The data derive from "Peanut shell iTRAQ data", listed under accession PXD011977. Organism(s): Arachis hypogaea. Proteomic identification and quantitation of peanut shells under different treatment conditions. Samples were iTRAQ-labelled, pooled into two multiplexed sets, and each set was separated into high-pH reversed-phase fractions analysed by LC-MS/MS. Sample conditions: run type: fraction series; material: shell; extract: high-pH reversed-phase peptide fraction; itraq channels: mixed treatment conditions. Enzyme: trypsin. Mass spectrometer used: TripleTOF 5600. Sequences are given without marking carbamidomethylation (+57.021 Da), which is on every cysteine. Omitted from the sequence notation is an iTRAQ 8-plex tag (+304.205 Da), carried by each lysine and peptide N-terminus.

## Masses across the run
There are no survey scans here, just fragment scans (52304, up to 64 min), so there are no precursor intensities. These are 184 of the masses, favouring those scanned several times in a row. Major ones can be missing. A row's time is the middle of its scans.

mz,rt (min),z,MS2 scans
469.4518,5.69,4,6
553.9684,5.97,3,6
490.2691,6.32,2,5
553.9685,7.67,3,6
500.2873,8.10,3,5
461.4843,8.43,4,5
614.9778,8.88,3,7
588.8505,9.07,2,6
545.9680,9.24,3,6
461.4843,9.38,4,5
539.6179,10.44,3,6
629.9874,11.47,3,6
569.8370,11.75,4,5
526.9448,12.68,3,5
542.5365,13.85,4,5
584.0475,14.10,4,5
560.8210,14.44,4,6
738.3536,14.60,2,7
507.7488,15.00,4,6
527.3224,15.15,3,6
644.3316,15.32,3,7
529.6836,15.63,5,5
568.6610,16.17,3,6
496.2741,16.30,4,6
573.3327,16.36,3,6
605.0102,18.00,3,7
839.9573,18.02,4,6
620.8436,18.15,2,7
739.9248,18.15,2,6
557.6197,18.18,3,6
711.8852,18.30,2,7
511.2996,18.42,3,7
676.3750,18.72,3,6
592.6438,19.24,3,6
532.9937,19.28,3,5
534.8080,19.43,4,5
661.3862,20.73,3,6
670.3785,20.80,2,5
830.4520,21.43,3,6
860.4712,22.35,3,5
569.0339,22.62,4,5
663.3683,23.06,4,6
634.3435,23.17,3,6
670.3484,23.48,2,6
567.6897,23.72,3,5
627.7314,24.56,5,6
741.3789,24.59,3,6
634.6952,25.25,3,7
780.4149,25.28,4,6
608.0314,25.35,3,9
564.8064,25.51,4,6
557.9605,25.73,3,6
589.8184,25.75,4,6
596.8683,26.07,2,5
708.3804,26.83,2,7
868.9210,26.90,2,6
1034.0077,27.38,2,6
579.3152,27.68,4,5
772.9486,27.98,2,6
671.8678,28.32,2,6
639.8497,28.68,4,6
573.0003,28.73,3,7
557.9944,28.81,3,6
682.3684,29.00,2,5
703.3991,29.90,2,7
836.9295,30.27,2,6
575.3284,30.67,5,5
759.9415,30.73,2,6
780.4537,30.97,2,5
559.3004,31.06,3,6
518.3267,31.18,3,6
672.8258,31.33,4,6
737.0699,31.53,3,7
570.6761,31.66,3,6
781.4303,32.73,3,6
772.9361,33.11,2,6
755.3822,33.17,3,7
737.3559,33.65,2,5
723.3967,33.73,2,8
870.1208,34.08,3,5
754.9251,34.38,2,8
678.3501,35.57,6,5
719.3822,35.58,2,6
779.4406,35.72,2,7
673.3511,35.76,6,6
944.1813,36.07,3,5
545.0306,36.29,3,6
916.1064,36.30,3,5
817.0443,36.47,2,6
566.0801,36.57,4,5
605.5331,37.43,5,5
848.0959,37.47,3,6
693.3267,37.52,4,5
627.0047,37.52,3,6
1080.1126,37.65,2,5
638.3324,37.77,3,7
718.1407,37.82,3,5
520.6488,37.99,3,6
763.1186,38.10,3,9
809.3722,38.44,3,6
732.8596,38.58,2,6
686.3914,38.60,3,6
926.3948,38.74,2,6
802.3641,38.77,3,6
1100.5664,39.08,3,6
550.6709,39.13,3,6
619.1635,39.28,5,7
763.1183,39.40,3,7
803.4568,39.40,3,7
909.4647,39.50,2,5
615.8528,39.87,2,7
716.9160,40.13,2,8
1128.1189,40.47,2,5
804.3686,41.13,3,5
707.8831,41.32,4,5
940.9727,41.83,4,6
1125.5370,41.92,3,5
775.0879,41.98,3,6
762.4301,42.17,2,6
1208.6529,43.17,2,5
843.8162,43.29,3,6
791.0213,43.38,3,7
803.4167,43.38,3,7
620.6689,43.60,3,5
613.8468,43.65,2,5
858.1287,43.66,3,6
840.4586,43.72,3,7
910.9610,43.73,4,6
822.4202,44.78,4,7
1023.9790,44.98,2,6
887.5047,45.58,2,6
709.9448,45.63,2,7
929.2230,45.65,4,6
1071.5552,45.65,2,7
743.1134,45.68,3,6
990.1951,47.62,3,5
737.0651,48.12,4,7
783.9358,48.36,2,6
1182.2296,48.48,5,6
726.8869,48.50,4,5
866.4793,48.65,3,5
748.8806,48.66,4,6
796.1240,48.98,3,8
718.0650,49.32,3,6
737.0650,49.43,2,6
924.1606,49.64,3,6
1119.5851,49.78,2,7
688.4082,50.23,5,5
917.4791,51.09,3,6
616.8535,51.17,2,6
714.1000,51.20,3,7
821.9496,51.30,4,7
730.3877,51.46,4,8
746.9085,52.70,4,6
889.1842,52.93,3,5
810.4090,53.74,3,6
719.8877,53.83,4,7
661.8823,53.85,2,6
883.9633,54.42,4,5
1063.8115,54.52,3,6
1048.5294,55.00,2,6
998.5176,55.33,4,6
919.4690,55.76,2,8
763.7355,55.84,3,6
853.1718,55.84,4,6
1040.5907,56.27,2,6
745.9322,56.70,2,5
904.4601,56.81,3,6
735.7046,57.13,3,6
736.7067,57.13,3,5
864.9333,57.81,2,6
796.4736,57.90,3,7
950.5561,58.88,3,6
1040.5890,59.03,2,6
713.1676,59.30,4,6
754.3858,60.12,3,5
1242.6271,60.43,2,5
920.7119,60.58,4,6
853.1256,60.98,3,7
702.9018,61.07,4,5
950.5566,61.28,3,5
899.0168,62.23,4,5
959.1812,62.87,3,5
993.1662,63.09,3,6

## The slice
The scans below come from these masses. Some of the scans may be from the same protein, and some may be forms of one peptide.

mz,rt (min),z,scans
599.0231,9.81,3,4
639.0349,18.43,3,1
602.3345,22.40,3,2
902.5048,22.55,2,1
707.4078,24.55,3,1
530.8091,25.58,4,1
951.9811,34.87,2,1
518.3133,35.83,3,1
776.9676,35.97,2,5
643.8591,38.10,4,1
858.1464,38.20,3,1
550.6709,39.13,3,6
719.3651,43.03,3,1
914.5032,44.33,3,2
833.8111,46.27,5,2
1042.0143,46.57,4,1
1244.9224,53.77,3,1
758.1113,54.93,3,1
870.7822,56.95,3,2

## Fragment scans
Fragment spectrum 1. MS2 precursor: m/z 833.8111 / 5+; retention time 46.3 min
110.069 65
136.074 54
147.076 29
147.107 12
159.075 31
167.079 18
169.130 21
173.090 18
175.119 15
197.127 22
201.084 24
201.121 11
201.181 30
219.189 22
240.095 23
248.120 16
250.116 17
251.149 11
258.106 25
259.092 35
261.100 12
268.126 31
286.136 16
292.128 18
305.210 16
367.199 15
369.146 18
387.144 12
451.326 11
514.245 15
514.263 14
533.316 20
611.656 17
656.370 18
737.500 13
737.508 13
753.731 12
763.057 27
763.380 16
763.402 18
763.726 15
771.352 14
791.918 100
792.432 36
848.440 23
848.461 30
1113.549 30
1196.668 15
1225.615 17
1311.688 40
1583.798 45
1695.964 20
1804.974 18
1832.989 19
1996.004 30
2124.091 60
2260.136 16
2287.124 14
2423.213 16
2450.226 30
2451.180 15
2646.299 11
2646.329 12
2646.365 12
Plausible peptides:
1) KWTGDDVGDLHYQYYPVVPSTVEQEMAEATGA (confidence 0.90)
Source protein: proteasome endopeptidase complex (Ahy_A08g041240, A0A445C227)
Peak annotations:
* 110.069 = imm. H
* 136.074 = imm. Y
* 147.076 = y2
* 248.120 = y3
* 305.210 = cleaved tag
* 611.656 = b11+++
* 656.370 = b6++
* 737.508 = b1
* 763.057 = b14+++
* 791.918 = b9++
* 848.461 = b10++
* 1196.668 = b5
* 1225.615 = b15++
* 1804.974 = a11
* 1832.989 = b11
* 1996.004 = b12
* 2124.091 = b13
* 2287.124 = b14
* 2450.226 = b15
* 2646.329 = b17

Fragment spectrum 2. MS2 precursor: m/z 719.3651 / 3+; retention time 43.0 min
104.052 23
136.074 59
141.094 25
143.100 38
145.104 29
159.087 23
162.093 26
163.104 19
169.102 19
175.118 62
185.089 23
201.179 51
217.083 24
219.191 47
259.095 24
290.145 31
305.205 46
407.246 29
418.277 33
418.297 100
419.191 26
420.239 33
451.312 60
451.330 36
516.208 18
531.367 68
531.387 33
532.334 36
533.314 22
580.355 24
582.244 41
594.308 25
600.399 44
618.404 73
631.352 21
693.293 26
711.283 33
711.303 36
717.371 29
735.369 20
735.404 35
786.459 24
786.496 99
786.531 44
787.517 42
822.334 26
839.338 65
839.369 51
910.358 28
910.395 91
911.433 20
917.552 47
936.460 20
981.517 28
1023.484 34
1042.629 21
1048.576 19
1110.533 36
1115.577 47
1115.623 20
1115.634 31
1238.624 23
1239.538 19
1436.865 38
Plausible peptides:
1) LISPAMESLAQEYEDR (confidence 0.99)
Source protein: Thioredoxin domain-containing protein (Ahy_B09g099668, A0A444XUD8)
Peak annotations:
* 104.052 = imm. M
* 136.074 = imm. Y
* 175.118 = y1
* 217.083 = ES internal
* 290.145 = y2
* 418.297 = b1
* 419.191 = y3
* 516.208 = PAMES internal
* 531.387 = b2
* 582.244 = y4
* 600.399 = b3-H2O
* 618.404 = b3
* 693.293 = y5-H2O
* 711.303 = y5
* 786.496 = b5
* 822.334 = y6-NH3
* 839.338 = y6
* 910.395 = y7
* 917.552 = b6
* 1023.484 = y8
* 1115.623 = b8-H2O
* 1239.538 = y10

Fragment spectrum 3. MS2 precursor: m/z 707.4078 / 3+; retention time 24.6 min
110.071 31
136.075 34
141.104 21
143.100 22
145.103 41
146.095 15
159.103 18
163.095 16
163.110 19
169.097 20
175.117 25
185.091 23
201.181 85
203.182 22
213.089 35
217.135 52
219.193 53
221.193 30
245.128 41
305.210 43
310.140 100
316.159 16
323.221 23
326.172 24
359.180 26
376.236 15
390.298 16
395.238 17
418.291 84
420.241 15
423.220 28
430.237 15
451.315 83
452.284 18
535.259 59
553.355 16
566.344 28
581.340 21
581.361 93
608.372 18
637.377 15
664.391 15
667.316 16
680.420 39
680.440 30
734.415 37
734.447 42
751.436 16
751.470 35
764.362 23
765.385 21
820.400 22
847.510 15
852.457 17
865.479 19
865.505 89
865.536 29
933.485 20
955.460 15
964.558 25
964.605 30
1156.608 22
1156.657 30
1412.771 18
Plausible peptides:
1) IYVANVPPDLPADK (confidence 0.99)
Source protein: RRM domain-containing protein (Ahy_A03g014797, A0A445DYM4)
Peak annotations:
* 136.075 = imm. Y
* 305.210 = cleaved tag
* 310.140 = PPD internal
* 326.172 = PDL internal
* 390.298 = a1
* 418.291 = b1
* 423.220 = PPDL internal
* 451.315 = y1
* 553.355 = a2
* 566.344 = y2
* 581.361 = b2
* 637.377 = y3
* 680.420 = b3
* 734.447 = y4
* 751.470 = b4
* 847.510 = y5
* 865.505 = b5
* 964.558 = b6
* 1156.657 = y8

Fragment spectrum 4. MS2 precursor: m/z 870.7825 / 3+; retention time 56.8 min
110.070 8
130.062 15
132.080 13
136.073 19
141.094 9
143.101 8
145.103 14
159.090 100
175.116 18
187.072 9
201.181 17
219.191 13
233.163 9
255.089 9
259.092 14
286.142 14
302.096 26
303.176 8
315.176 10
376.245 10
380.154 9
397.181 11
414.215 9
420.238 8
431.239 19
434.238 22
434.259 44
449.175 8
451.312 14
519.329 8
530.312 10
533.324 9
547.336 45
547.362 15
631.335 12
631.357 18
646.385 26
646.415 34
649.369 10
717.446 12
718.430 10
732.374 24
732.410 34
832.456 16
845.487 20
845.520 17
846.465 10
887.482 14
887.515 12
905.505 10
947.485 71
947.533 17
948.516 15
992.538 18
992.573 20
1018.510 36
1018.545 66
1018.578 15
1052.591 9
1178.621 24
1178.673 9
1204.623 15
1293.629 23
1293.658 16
Plausible peptides: no confident match

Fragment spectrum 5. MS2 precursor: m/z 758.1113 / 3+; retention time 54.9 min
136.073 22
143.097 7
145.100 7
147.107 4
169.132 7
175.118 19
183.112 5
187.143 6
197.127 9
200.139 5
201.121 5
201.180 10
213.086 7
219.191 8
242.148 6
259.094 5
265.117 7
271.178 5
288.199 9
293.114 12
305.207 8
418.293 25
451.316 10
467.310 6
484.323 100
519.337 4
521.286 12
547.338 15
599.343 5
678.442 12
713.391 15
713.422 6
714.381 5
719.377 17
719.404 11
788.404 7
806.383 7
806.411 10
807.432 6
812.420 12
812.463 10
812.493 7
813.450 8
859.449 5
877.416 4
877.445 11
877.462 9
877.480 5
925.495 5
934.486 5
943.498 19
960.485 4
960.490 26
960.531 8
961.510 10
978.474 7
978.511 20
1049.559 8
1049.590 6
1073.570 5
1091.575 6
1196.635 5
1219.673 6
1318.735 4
Plausible peptides:
1) TLSSLDQFLVSVGAVK (confidence 0.90)
Source protein: DUF4336 domain-containing protein (Ahy_A10g047564, A0A445B2Z3)
Peak annotations:
* 451.316 = y1
* 519.337 = b2
* 678.442 = y4
* 1049.590 = b7
* 1196.635 = b8
Likely interfering peptide: LEGDSATIQVYEETAGLMVNDPVLR/4 at m/z 756.89, with y1 175.118, y2 288.199, y4 484.323, b2 547.338, y6 713.391, b5 806.411, y7 812.463, y8 943.498, b8 1091.575

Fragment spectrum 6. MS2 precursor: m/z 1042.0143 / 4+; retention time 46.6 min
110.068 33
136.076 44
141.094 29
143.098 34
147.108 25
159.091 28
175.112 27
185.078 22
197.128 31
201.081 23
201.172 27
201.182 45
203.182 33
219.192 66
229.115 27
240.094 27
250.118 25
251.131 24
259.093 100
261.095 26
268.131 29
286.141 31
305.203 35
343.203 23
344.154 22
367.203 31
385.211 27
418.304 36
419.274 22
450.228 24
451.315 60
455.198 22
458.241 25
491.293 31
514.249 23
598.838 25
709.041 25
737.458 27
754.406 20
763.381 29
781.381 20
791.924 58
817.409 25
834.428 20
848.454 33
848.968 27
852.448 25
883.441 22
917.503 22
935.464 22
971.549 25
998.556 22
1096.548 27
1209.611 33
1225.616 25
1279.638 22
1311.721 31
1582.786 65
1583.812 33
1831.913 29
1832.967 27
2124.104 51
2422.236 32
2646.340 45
The same neutral mass as scan 1, in a different charge state and at about the same time. The peaks in common include that scan's b9++, b10++, b11, b13, b15++ and b17.
Plausible peptides:
1) KWTGDDVGDLHYQYYPVVPSTVEQEMAEATGA (confidence 0.90)
Source protein: proteasome endopeptidase complex (Ahy_A08g041240, A0A445C227)
Peak annotations:
* 136.076 = imm. Y
* 159.091 = imm. W
* 598.838 = b5++
* 791.924 = b9++
* 817.409 = b15+++
* 848.454 = b10++
* 1225.616 = b15++
* 1311.721 = b6
* 1832.967 = b11
* 2124.104 = b13
* 2646.340 = b17

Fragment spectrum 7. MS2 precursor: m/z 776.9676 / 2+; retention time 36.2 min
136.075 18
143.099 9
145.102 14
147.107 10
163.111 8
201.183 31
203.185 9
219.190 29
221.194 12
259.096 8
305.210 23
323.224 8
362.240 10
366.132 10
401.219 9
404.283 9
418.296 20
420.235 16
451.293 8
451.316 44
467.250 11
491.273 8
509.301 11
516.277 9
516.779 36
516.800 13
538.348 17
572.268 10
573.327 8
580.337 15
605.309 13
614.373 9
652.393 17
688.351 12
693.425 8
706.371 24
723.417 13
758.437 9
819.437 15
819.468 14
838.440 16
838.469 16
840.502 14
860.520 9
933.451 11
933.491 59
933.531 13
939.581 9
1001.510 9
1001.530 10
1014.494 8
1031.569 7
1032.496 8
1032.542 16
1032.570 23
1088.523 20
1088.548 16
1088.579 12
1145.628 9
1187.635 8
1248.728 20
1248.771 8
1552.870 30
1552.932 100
Plausible peptides:
1) GFALFVYK (confidence 0.90)
Source protein: RRM domain-containing protein (Ahy_A03g014797, A0A445DYM4)
Peak annotations:
* 136.075 = imm. Y
* 305.210 = cleaved tag
* 362.240 = b1
* 451.316 = y1
* 509.301 = b2
* 580.337 = b3
* 614.373 = y2
* 693.425 = b4
* 840.502 = b5
* 860.520 = y4
* 1552.932 = precursor

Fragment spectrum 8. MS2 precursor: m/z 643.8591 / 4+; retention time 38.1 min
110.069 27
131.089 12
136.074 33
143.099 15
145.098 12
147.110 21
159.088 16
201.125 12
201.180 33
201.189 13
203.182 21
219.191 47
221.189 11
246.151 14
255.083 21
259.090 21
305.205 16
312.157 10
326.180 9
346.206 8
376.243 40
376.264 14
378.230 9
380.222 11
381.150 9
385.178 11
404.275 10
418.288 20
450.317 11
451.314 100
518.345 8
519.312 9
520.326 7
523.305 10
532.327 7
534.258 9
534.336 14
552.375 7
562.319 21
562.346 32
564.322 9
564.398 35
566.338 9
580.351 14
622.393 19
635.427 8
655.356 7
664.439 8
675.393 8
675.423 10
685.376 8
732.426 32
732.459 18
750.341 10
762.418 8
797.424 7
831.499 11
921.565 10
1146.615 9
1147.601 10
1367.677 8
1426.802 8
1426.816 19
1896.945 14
Plausible peptides:
1) AWLGVEADPLAHSDELLK (confidence 0.99)
Source protein: Protein RETICULATA-RELATED 1 (Ahy_B10g101376, A0A444WZF6)
Peak annotations:
* 110.069 = imm. H
* 159.088 = imm. W
* 376.243 = b1
* 451.314 = y1
* 534.336 = a2
* 562.319 = b2
* 564.322 = y7-H2O++
* 564.398 = y2
* 675.423 = b3
* 732.426 = b4
* 762.418 = y11-H2O++
* 831.499 = b5
* 921.565 = y5
* 1146.615 = b8
* 1426.816 = y10

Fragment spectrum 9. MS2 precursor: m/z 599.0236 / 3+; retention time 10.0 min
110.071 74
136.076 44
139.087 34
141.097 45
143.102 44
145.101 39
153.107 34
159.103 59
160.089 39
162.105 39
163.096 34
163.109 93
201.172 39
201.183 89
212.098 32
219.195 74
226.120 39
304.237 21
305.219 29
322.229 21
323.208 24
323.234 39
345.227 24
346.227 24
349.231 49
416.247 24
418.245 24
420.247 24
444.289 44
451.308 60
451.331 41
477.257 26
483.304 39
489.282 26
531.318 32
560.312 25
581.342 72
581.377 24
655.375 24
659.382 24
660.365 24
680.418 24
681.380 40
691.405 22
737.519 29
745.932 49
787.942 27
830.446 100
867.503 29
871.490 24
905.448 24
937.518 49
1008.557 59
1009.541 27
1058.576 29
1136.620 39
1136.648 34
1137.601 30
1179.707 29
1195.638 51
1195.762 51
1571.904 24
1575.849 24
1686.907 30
Plausible peptides:
1) KLDGGGVASGGLR (confidence 0.90)
Source protein: 3-deoxy-8-phosphooctulonate synthase (Ahy_A04g017877, A0A445DCB5)
Peak annotations:
* 345.227 = y3
* 489.282 = y5
* 560.312 = y6
* 659.382 = y7
* 737.519 = b1
* 745.932 = b11-NH3++
* 830.446 = y10
* 1058.576 = y12

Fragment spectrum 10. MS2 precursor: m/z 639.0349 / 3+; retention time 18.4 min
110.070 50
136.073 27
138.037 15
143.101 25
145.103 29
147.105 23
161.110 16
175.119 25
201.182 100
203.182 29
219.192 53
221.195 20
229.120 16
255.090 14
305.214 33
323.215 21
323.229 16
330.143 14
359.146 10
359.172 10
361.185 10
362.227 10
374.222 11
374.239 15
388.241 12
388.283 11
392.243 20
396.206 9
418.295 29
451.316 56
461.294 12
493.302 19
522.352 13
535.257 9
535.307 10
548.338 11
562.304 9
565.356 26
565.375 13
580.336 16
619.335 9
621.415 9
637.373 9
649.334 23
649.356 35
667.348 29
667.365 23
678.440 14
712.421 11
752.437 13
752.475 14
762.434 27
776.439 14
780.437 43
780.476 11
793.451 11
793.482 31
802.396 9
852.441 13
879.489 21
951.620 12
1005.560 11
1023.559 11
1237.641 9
Plausible peptides:
1) STSSLVSGVDINK (confidence 0.99)
Source protein: Uncharacterized protein (Ahy_A06g030747, A0A445CX95)
Peak annotations:
* 388.241 = y4-H2O++
* 392.243 = b1
* 451.316 = y1
* 493.302 = b2
* 548.338 = y2-NH3
* 562.304 = b3-H2O
* 565.356 = y2
* 649.356 = b4-H2O
* 667.348 = b4
* 678.440 = y3
* 752.437 = a5
* 762.434 = y12++
* 776.439 = y4-NH3
* 780.437 = b5
* 793.482 = y4
* 1005.560 = b8-H2O
* 1023.559 = b8
* 1237.641 = b10

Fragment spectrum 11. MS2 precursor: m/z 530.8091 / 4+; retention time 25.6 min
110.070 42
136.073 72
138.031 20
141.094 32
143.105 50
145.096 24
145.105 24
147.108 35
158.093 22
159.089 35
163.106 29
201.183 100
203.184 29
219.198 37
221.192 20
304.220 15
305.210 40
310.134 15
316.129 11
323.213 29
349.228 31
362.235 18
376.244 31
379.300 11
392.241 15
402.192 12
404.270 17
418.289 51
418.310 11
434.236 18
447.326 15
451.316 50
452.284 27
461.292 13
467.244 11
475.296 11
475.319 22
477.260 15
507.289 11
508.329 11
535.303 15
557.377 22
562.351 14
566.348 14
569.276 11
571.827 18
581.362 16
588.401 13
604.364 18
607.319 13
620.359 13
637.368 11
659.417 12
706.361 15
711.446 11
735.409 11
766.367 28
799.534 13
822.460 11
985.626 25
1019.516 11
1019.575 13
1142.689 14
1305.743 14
The same neutral mass as scan 3, in a different charge state. The peaks in common include that scan's b1, b2, y1 and y2.
Plausible peptides:
1) IYVANVPPDLPADK (confidence 0.90)
Source protein: RRM domain-containing protein (Ahy_A03g014797, A0A445DYM4)
Peak annotations:
* 136.073 = imm. Y
* 418.289 = b1
* 451.316 = y1
* 566.348 = y2
* 581.362 = b2
* 620.359 = y3-NH3

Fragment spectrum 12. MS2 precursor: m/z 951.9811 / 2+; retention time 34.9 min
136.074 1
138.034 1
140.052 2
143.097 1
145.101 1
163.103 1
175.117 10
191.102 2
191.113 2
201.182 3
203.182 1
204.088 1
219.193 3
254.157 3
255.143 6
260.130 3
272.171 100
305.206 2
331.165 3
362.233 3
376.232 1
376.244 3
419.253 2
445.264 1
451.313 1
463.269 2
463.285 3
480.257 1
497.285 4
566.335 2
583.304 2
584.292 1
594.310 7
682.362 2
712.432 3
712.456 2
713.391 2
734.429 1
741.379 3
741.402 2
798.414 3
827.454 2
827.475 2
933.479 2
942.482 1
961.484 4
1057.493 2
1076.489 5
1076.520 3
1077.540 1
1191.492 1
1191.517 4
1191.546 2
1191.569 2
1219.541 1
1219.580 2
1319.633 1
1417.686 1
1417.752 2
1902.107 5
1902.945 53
Plausible peptides:
1) GTMFGYN[Deamidated]DLIVDPR (confidence 0.99)
Source protein: 3-deoxy-8-phosphooctulonate synthase (Ahy_A04g017877, A0A445DCB5)
Peak annotations:
* 136.074 = imm. Y
* 175.117 = y1
* 255.143 = y2-NH3
* 272.171 = y2
* 362.233 = b1
* 445.264 = b2-H2O
* 463.285 = b2
* 566.335 = a3
* 594.310 = b3
* 712.432 = y6
* 713.391 = a4
* 741.402 = b4
* 798.414 = b5
* 827.454 = y7
* 933.479 = a6
* 942.482 = y8
* 961.484 = b6
* 1076.489 = b7
* 1191.517 = b8
* 1417.686 = b10
* 1902.945 = precursor

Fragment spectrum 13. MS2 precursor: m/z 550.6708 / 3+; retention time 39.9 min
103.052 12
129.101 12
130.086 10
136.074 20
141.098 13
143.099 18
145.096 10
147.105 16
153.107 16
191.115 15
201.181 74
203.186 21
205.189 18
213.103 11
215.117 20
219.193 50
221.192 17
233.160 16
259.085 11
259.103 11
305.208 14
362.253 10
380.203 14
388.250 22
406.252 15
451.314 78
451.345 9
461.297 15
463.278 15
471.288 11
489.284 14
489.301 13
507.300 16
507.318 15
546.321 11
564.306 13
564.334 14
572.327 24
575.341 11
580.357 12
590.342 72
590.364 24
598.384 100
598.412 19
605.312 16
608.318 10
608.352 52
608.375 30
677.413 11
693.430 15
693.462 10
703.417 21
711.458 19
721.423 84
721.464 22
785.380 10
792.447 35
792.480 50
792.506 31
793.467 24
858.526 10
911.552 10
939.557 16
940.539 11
Plausible peptides:
1) TTTLAFIFK (confidence 0.99)
Source protein: proteasome endopeptidase complex (Ahy_A08g041240, A0A445C227)
Peak annotations:
* 305.208 = cleaved tag
* 406.252 = b1
* 451.314 = y1
* 489.301 = b2-H2O
* 507.300 = b2
* 580.357 = a3
* 590.342 = b3-H2O
* 598.384 = y2
* 608.352 = b3
* 703.417 = b4-H2O
* 711.458 = y3
* 721.423 = b4
* 792.480 = b5
* 858.526 = y4
* 939.557 = b6

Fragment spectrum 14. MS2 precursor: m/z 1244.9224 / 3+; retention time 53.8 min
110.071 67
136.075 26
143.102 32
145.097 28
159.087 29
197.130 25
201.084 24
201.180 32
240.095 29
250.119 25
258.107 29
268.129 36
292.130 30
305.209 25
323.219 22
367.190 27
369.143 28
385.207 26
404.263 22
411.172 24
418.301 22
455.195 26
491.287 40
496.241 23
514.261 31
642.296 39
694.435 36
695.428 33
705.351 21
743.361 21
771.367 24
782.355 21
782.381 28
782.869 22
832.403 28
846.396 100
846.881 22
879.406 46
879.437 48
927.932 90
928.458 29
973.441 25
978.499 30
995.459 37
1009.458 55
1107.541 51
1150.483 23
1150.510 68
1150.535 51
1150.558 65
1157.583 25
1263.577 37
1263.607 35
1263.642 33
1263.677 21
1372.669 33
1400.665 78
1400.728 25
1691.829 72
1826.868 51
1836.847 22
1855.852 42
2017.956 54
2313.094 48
Against scan 1, the neutral mass is about 432.27 Da lighter. Moved by the same mass, divided by the ion's charge: scan 1's b13 to 1691.829 (b12 here), b15 to 2017.956 (b14 here), b15++ to 1009.458 (b14++ here).
Plausible peptides:
1) WTGDDVGDLHYQYYPVVPSTVEQEMAEATGA (confidence 0.90)
Source protein: proteasome endopeptidase complex (Ahy_A08g041240, A0A445C227)
Peak annotations:
* 110.071 = imm. H
* 136.075 = imm. Y
* 305.209 = cleaved tag
* 385.207 = VGDL internal
* 491.287 = b1
* 782.381 = b11++
* 846.396 = b12++
* 879.406 = b5
* 927.932 = b13++
* 978.499 = b6
* 1009.458 = b14++
* 1107.541 = b16++
* 1150.535 = b8
* 1263.607 = b9
* 1372.669 = a10
* 1400.665 = b10
* 1691.829 = b12
* 1836.847 = b13-H2O
* 2017.956 = b14
* 2313.094 = b17

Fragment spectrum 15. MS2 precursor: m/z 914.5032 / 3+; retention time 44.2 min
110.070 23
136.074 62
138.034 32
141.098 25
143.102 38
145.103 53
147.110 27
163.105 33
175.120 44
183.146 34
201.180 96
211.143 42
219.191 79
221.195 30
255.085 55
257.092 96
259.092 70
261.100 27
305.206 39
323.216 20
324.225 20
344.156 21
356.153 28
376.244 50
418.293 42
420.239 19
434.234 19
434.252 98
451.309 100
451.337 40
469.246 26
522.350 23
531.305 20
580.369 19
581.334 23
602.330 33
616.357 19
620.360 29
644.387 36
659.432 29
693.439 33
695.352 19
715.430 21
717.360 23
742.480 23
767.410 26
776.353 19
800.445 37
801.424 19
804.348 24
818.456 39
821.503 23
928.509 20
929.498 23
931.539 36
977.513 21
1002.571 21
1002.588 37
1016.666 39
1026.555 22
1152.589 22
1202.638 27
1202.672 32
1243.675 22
Plausible peptides:
1) EPISSLAAEYESGSPILLEK (confidence 0.99)
Source protein: Ubiquitin thioesterase (Ahy_A10g050997, A0A445BB38)
Peak annotations:
* 136.074 = imm. Y
* 324.225 = PIL internal
* 434.252 = b1
* 451.309 = y5-H2O++
* 531.305 = b2
* 580.369 = y2
* 644.387 = b3
* 693.439 = y3
* 800.445 = b5-H2O
* 818.456 = b5
* 931.539 = b6
* 1002.571 = b7
* 1016.666 = y6
* 1202.672 = b9

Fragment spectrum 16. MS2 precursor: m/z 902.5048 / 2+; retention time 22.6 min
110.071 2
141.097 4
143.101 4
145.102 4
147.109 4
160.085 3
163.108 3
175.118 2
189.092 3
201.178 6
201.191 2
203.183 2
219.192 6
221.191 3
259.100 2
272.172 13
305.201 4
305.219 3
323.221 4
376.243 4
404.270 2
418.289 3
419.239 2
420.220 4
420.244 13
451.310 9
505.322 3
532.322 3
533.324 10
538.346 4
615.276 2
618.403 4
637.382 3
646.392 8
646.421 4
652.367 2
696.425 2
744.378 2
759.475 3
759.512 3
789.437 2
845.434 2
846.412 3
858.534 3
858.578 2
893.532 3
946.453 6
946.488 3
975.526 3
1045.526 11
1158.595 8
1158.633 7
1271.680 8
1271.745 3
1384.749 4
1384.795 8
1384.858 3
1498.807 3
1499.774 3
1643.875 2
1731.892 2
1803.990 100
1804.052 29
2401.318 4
Plausible peptides:
1) DLLIVTTGSQAEPR (confidence 0.99)
Source protein: proteasome endopeptidase complex (Ahy_A08g041240, A0A445C227)
Peak annotations:
* 175.118 = y1
* 272.172 = y2
* 420.244 = b1
* 505.322 = a2
* 533.324 = b2
* 618.403 = a3
* 744.378 = y7
* 946.453 = y9
* 1045.526 = y10
* 1158.595 = y11
* 1271.680 = y12
* 1384.795 = y13

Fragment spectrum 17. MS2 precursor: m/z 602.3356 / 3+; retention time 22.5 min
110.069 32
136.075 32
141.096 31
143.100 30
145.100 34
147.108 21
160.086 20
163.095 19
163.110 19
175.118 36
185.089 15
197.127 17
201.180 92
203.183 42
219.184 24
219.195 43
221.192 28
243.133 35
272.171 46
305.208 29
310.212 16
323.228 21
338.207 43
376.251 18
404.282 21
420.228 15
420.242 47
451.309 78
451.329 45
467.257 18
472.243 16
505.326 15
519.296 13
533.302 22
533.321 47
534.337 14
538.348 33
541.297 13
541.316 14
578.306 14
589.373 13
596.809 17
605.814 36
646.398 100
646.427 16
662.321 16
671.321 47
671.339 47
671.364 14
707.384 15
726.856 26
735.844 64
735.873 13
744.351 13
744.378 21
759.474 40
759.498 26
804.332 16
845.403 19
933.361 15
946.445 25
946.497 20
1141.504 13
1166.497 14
Plausible peptides:
1) DLLIVTTGSQAEPR picked at isotope +1 (confidence 0.99)
Source protein: proteasome endopeptidase complex (Ahy_A08g041240, A0A445C227)
Peak annotations:
* 175.118 = y1
* 272.171 = y2
* 305.208 = cleaved tag
* 420.242 = b1
* 472.243 = y4
* 505.326 = a2
* 533.321 = b2
* 646.398 = b3
* 744.351 = y7
* 759.498 = b4
* 845.403 = y8
* 946.445 = y9

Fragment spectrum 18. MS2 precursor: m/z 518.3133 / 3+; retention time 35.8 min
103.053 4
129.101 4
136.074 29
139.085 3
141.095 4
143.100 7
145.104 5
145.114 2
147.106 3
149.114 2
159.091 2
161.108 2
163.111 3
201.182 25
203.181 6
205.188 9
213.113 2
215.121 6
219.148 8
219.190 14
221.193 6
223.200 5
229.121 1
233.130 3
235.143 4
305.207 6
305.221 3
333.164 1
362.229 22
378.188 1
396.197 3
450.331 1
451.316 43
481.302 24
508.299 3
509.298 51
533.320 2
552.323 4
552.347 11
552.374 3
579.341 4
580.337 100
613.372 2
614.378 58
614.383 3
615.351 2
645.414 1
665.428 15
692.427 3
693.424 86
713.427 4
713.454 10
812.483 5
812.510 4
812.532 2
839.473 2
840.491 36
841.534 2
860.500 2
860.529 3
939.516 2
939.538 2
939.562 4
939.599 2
The same neutral mass as scan 7, in a different charge state and at about the same time. The peaks in common include scan 7's b2, b3, b4, b5, y1, y2 and y4.
Plausible peptides:
1) GFALFVYK (confidence 0.99)
Source protein: RRM domain-containing protein (Ahy_A03g014797, A0A445DYM4)
Peak annotations:
* 136.074 = imm. Y
* 362.229 = b1
* 451.316 = y1
* 481.302 = a2
* 509.298 = b2
* 552.347 = a3
* 580.337 = b3
* 614.383 = y2
* 665.428 = a4
* 693.424 = b4
* 713.454 = y3
* 840.491 = b5
* 860.529 = y4
* 939.562 = b6

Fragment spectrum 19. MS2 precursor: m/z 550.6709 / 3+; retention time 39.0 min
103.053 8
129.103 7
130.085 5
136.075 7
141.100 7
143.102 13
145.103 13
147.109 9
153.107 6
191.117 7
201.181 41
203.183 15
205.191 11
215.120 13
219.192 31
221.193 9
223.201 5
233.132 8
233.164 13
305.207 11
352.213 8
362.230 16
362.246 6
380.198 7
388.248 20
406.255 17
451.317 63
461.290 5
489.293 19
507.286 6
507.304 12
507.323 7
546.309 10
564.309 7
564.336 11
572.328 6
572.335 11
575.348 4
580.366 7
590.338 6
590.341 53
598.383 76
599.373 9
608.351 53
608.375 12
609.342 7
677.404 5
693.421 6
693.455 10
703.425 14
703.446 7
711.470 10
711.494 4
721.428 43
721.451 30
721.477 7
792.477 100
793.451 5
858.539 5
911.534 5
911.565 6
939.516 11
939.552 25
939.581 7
The same precursor as scan 13. The peaks in common include scan 13's b2, b3, b5, b6, y1, y2, y3 and y4.
Plausible peptides:
1) TTTLAFIFK (confidence 0.99)
Source protein: proteasome endopeptidase complex (Ahy_A08g041240, A0A445C227)
Peak annotations:
* 406.255 = b1
* 451.317 = y1
* 489.293 = b2-H2O
* 507.304 = b2
* 580.366 = a3
* 590.341 = b3-H2O
* 598.383 = y2
* 608.351 = b3
* 693.455 = y3-H2O
* 703.425 = b4-H2O
* 711.470 = y3
* 721.451 = b4
* 792.477 = b5
* 858.539 = y4
* 939.552 = b6

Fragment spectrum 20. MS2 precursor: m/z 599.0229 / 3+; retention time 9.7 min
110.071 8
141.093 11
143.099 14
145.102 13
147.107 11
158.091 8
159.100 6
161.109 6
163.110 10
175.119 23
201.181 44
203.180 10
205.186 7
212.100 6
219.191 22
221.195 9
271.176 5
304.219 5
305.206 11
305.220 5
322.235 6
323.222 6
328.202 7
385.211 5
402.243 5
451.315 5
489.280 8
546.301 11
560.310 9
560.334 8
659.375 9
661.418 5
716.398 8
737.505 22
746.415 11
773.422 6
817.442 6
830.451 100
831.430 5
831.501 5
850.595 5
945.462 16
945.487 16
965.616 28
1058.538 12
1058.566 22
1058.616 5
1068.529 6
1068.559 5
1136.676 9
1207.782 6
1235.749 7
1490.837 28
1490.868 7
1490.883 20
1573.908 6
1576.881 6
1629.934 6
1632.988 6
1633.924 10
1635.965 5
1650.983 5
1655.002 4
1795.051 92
Same precursor as scan 9 and at about the same time. Recurring here: that scan's b1, y5, y6, y7, y10 and y12.
Plausible peptides:
1) KLDGGGVASGGLR (confidence 0.99)
Source protein: 3-deoxy-8-phosphooctulonate synthase (Ahy_A04g017877, A0A445DCB5)
Peak annotations:
* 158.091 = y1-NH3
* 175.119 = y1
* 271.176 = y2-NH3
* 328.202 = y3-NH3
* 385.211 = y4-NH3
* 402.243 = y4
* 489.280 = y5
* 560.310 = y6
* 560.334 = b6-NH3++
* 659.375 = y7
* 716.398 = y8
* 737.505 = b1
* 773.422 = y9
* 830.451 = y10
* 850.595 = b2
* 945.487 = y11
* 965.616 = b3
* 1058.566 = y12
* 1136.676 = b6
* 1235.749 = b7
* 1490.837 = b11-NH3
* 1795.051 = precursor

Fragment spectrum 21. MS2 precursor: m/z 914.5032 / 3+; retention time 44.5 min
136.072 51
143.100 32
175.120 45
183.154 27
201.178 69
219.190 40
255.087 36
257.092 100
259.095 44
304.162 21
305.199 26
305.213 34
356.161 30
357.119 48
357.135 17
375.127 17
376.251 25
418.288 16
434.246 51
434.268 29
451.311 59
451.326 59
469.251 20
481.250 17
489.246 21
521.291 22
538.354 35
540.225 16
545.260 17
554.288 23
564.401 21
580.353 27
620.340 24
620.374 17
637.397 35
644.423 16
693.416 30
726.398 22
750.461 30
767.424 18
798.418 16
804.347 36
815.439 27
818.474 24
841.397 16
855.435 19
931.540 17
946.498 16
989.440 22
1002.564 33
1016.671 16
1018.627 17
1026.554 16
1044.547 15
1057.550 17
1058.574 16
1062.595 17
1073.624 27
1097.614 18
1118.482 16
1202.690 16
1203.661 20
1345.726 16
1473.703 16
Same precursor as scan 15 and at about the same time. The peaks in common include scan 15's b1, b6, b7 and y6.
Plausible peptides:
1) EPISSLAAEYESGSPILLEK (confidence 0.90)
Source protein: Ubiquitin thioesterase (Ahy_A10g050997, A0A445BB38)
Peak annotations:
* 305.213 = cleaved tag
* 434.246 = b1
* 451.311 = y1
* 580.353 = y2
* 931.540 = b6
* 1002.564 = b7
* 1016.671 = y6
* 1073.624 = b8
* 1097.614 = y18-NH3++

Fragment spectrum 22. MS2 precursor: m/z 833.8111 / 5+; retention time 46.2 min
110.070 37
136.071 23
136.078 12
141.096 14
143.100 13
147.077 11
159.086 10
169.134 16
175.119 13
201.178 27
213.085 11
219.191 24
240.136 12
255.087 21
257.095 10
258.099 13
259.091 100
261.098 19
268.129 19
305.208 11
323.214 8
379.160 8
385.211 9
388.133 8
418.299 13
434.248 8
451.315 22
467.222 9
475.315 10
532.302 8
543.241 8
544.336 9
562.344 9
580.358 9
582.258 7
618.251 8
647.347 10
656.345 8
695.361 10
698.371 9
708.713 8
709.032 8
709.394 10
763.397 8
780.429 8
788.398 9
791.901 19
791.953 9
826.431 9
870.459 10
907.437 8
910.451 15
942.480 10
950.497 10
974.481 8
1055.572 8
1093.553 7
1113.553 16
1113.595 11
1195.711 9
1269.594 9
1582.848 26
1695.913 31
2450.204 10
Plausible peptides:
1) KWTGDDVGDLHYQYYPVVPSTVEQEMAEATGA (confidence 0.60)
Source protein: proteasome endopeptidase complex (Ahy_A08g041240, A0A445C227), if the peptide is right
Peak annotations:
* 110.070 = imm. H
* 136.078 = imm. Y
* 147.077 = y2
* 647.347 = b6-H2O++
* 708.713 = b13+++
* 1582.848 = b9
* 1695.913 = b10
* 2450.204 = b15

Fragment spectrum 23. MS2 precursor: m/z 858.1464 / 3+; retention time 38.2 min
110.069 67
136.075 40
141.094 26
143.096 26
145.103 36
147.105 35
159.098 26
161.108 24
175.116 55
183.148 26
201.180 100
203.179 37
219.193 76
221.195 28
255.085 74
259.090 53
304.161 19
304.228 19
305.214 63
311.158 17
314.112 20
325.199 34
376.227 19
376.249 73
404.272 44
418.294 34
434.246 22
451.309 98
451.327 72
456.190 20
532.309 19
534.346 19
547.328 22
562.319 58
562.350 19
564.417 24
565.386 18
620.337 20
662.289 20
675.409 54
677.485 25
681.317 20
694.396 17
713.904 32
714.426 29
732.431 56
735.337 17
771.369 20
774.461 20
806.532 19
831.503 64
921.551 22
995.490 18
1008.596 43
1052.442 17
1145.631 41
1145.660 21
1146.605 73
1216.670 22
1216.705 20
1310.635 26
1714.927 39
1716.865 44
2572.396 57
The same neutral mass as scan 8, in a different charge state and at about the same time. The peaks in common include scan 8's b1, b2, b3, b4, b5, b8 and y5.
Plausible peptides:
1) AWLGVEADPLAHSDELLK (confidence 0.99)
Source protein: Protein RETICULATA-RELATED 1 (Ahy_B10g101376, A0A444WZF6)
Peak annotations:
* 110.069 = imm. H
* 305.214 = cleaved tag
* 376.249 = b1
* 451.327 = y1
* 562.319 = b2
* 675.409 = b3
* 677.485 = y3
* 713.904 = y10++
* 714.426 = b4-H2O
* 732.431 = b4
* 806.532 = y4
* 831.503 = b5
* 921.551 = y5
* 1008.596 = y6
* 1145.660 = y7
* 1146.605 = b8
* 1216.670 = y8

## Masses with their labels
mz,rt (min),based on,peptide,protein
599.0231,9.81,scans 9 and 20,KLDGGGVASGGLR,3-deoxy-8-phosphooctulonate synthase (A0A445DCB5)
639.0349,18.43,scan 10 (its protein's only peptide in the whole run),STSSLVSGVDINK,Uncharacterized protein (A0A445CX95) (rests on one peptide)
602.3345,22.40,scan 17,DLLIVTTGSQAEPR picked at isotope +1,proteasome endopeptidase complex (A0A445C227)
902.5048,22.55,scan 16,DLLIVTTGSQAEPR,proteasome endopeptidase complex (A0A445C227)
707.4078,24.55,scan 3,IYVANVPPDLPADK,RRM domain-containing protein (A0A445DYM4)
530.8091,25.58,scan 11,IYVANVPPDLPADK,RRM domain-containing protein (A0A445DYM4)
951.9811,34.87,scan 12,GTMFGYN[Deamidated]DLIVDPR,3-deoxy-8-phosphooctulonate synthase (A0A445DCB5)
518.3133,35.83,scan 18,GFALFVYK,RRM domain-containing protein (A0A445DYM4)
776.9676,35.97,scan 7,GFALFVYK,RRM domain-containing protein (A0A445DYM4)
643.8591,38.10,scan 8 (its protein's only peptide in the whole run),AWLGVEADPLAHSDELLK,Protein RETICULATA-RELATED 1 (A0A444WZF6) (rests on one peptide)
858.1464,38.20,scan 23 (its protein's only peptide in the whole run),AWLGVEADPLAHSDELLK,Protein RETICULATA-RELATED 1 (A0A444WZF6) (rests on one peptide)
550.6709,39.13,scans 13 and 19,TTTLAFIFK,proteasome endopeptidase complex (A0A445C227)
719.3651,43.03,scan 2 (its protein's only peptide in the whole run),LISPAMESLAQEYEDR,Thioredoxin domain-containing protein (A0A444XUD8) (rests on one peptide)
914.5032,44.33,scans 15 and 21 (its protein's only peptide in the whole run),EPISSLAAEYESGSPILLEK,Ubiquitin thioesterase (A0A445BB38) (rests on one peptide)
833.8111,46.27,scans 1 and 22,KWTGDDVGDLHYQYYPVVPSTVEQEMAEATGA,proteasome endopeptidase complex (A0A445C227)
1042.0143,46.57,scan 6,KWTGDDVGDLHYQYYPVVPSTVEQEMAEATGA,proteasome endopeptidase complex (A0A445C227)
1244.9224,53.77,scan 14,WTGDDVGDLHYQYYPVVPSTVEQEMAEATGA,proteasome endopeptidase complex (A0A445C227)
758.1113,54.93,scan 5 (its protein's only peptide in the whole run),TLSSLDQFLVSVGAVK,DUF4336 domain-containing protein (A0A445B2Z3) (rests on one peptide)
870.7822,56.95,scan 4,unlabelled,-

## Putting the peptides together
- Scans 1, 6, 13, 14, 16, 17 and 19: 4 peptides of proteasome endopeptidase complex (Ahy_A08g041240, A0A445C227). These scans cover residues 367-380, 878-886 and 1063-1094 of its 1094 residues. Scan 22 may belong here too.
- Scans 3, 7, 11 and 18: 2 peptides of RRM domain-containing protein (Ahy_A03g014797, A0A445DYM4). These scans cover residues 172-185 and 212-219 of its 464 residues.
- Scans 9, 12 and 20: 2 peptides of 3-deoxy-8-phosphooctulonate synthase (Ahy_A04g017877, A0A445DCB5). These scans cover residues 167-180 and 207-219 of its 290 residues.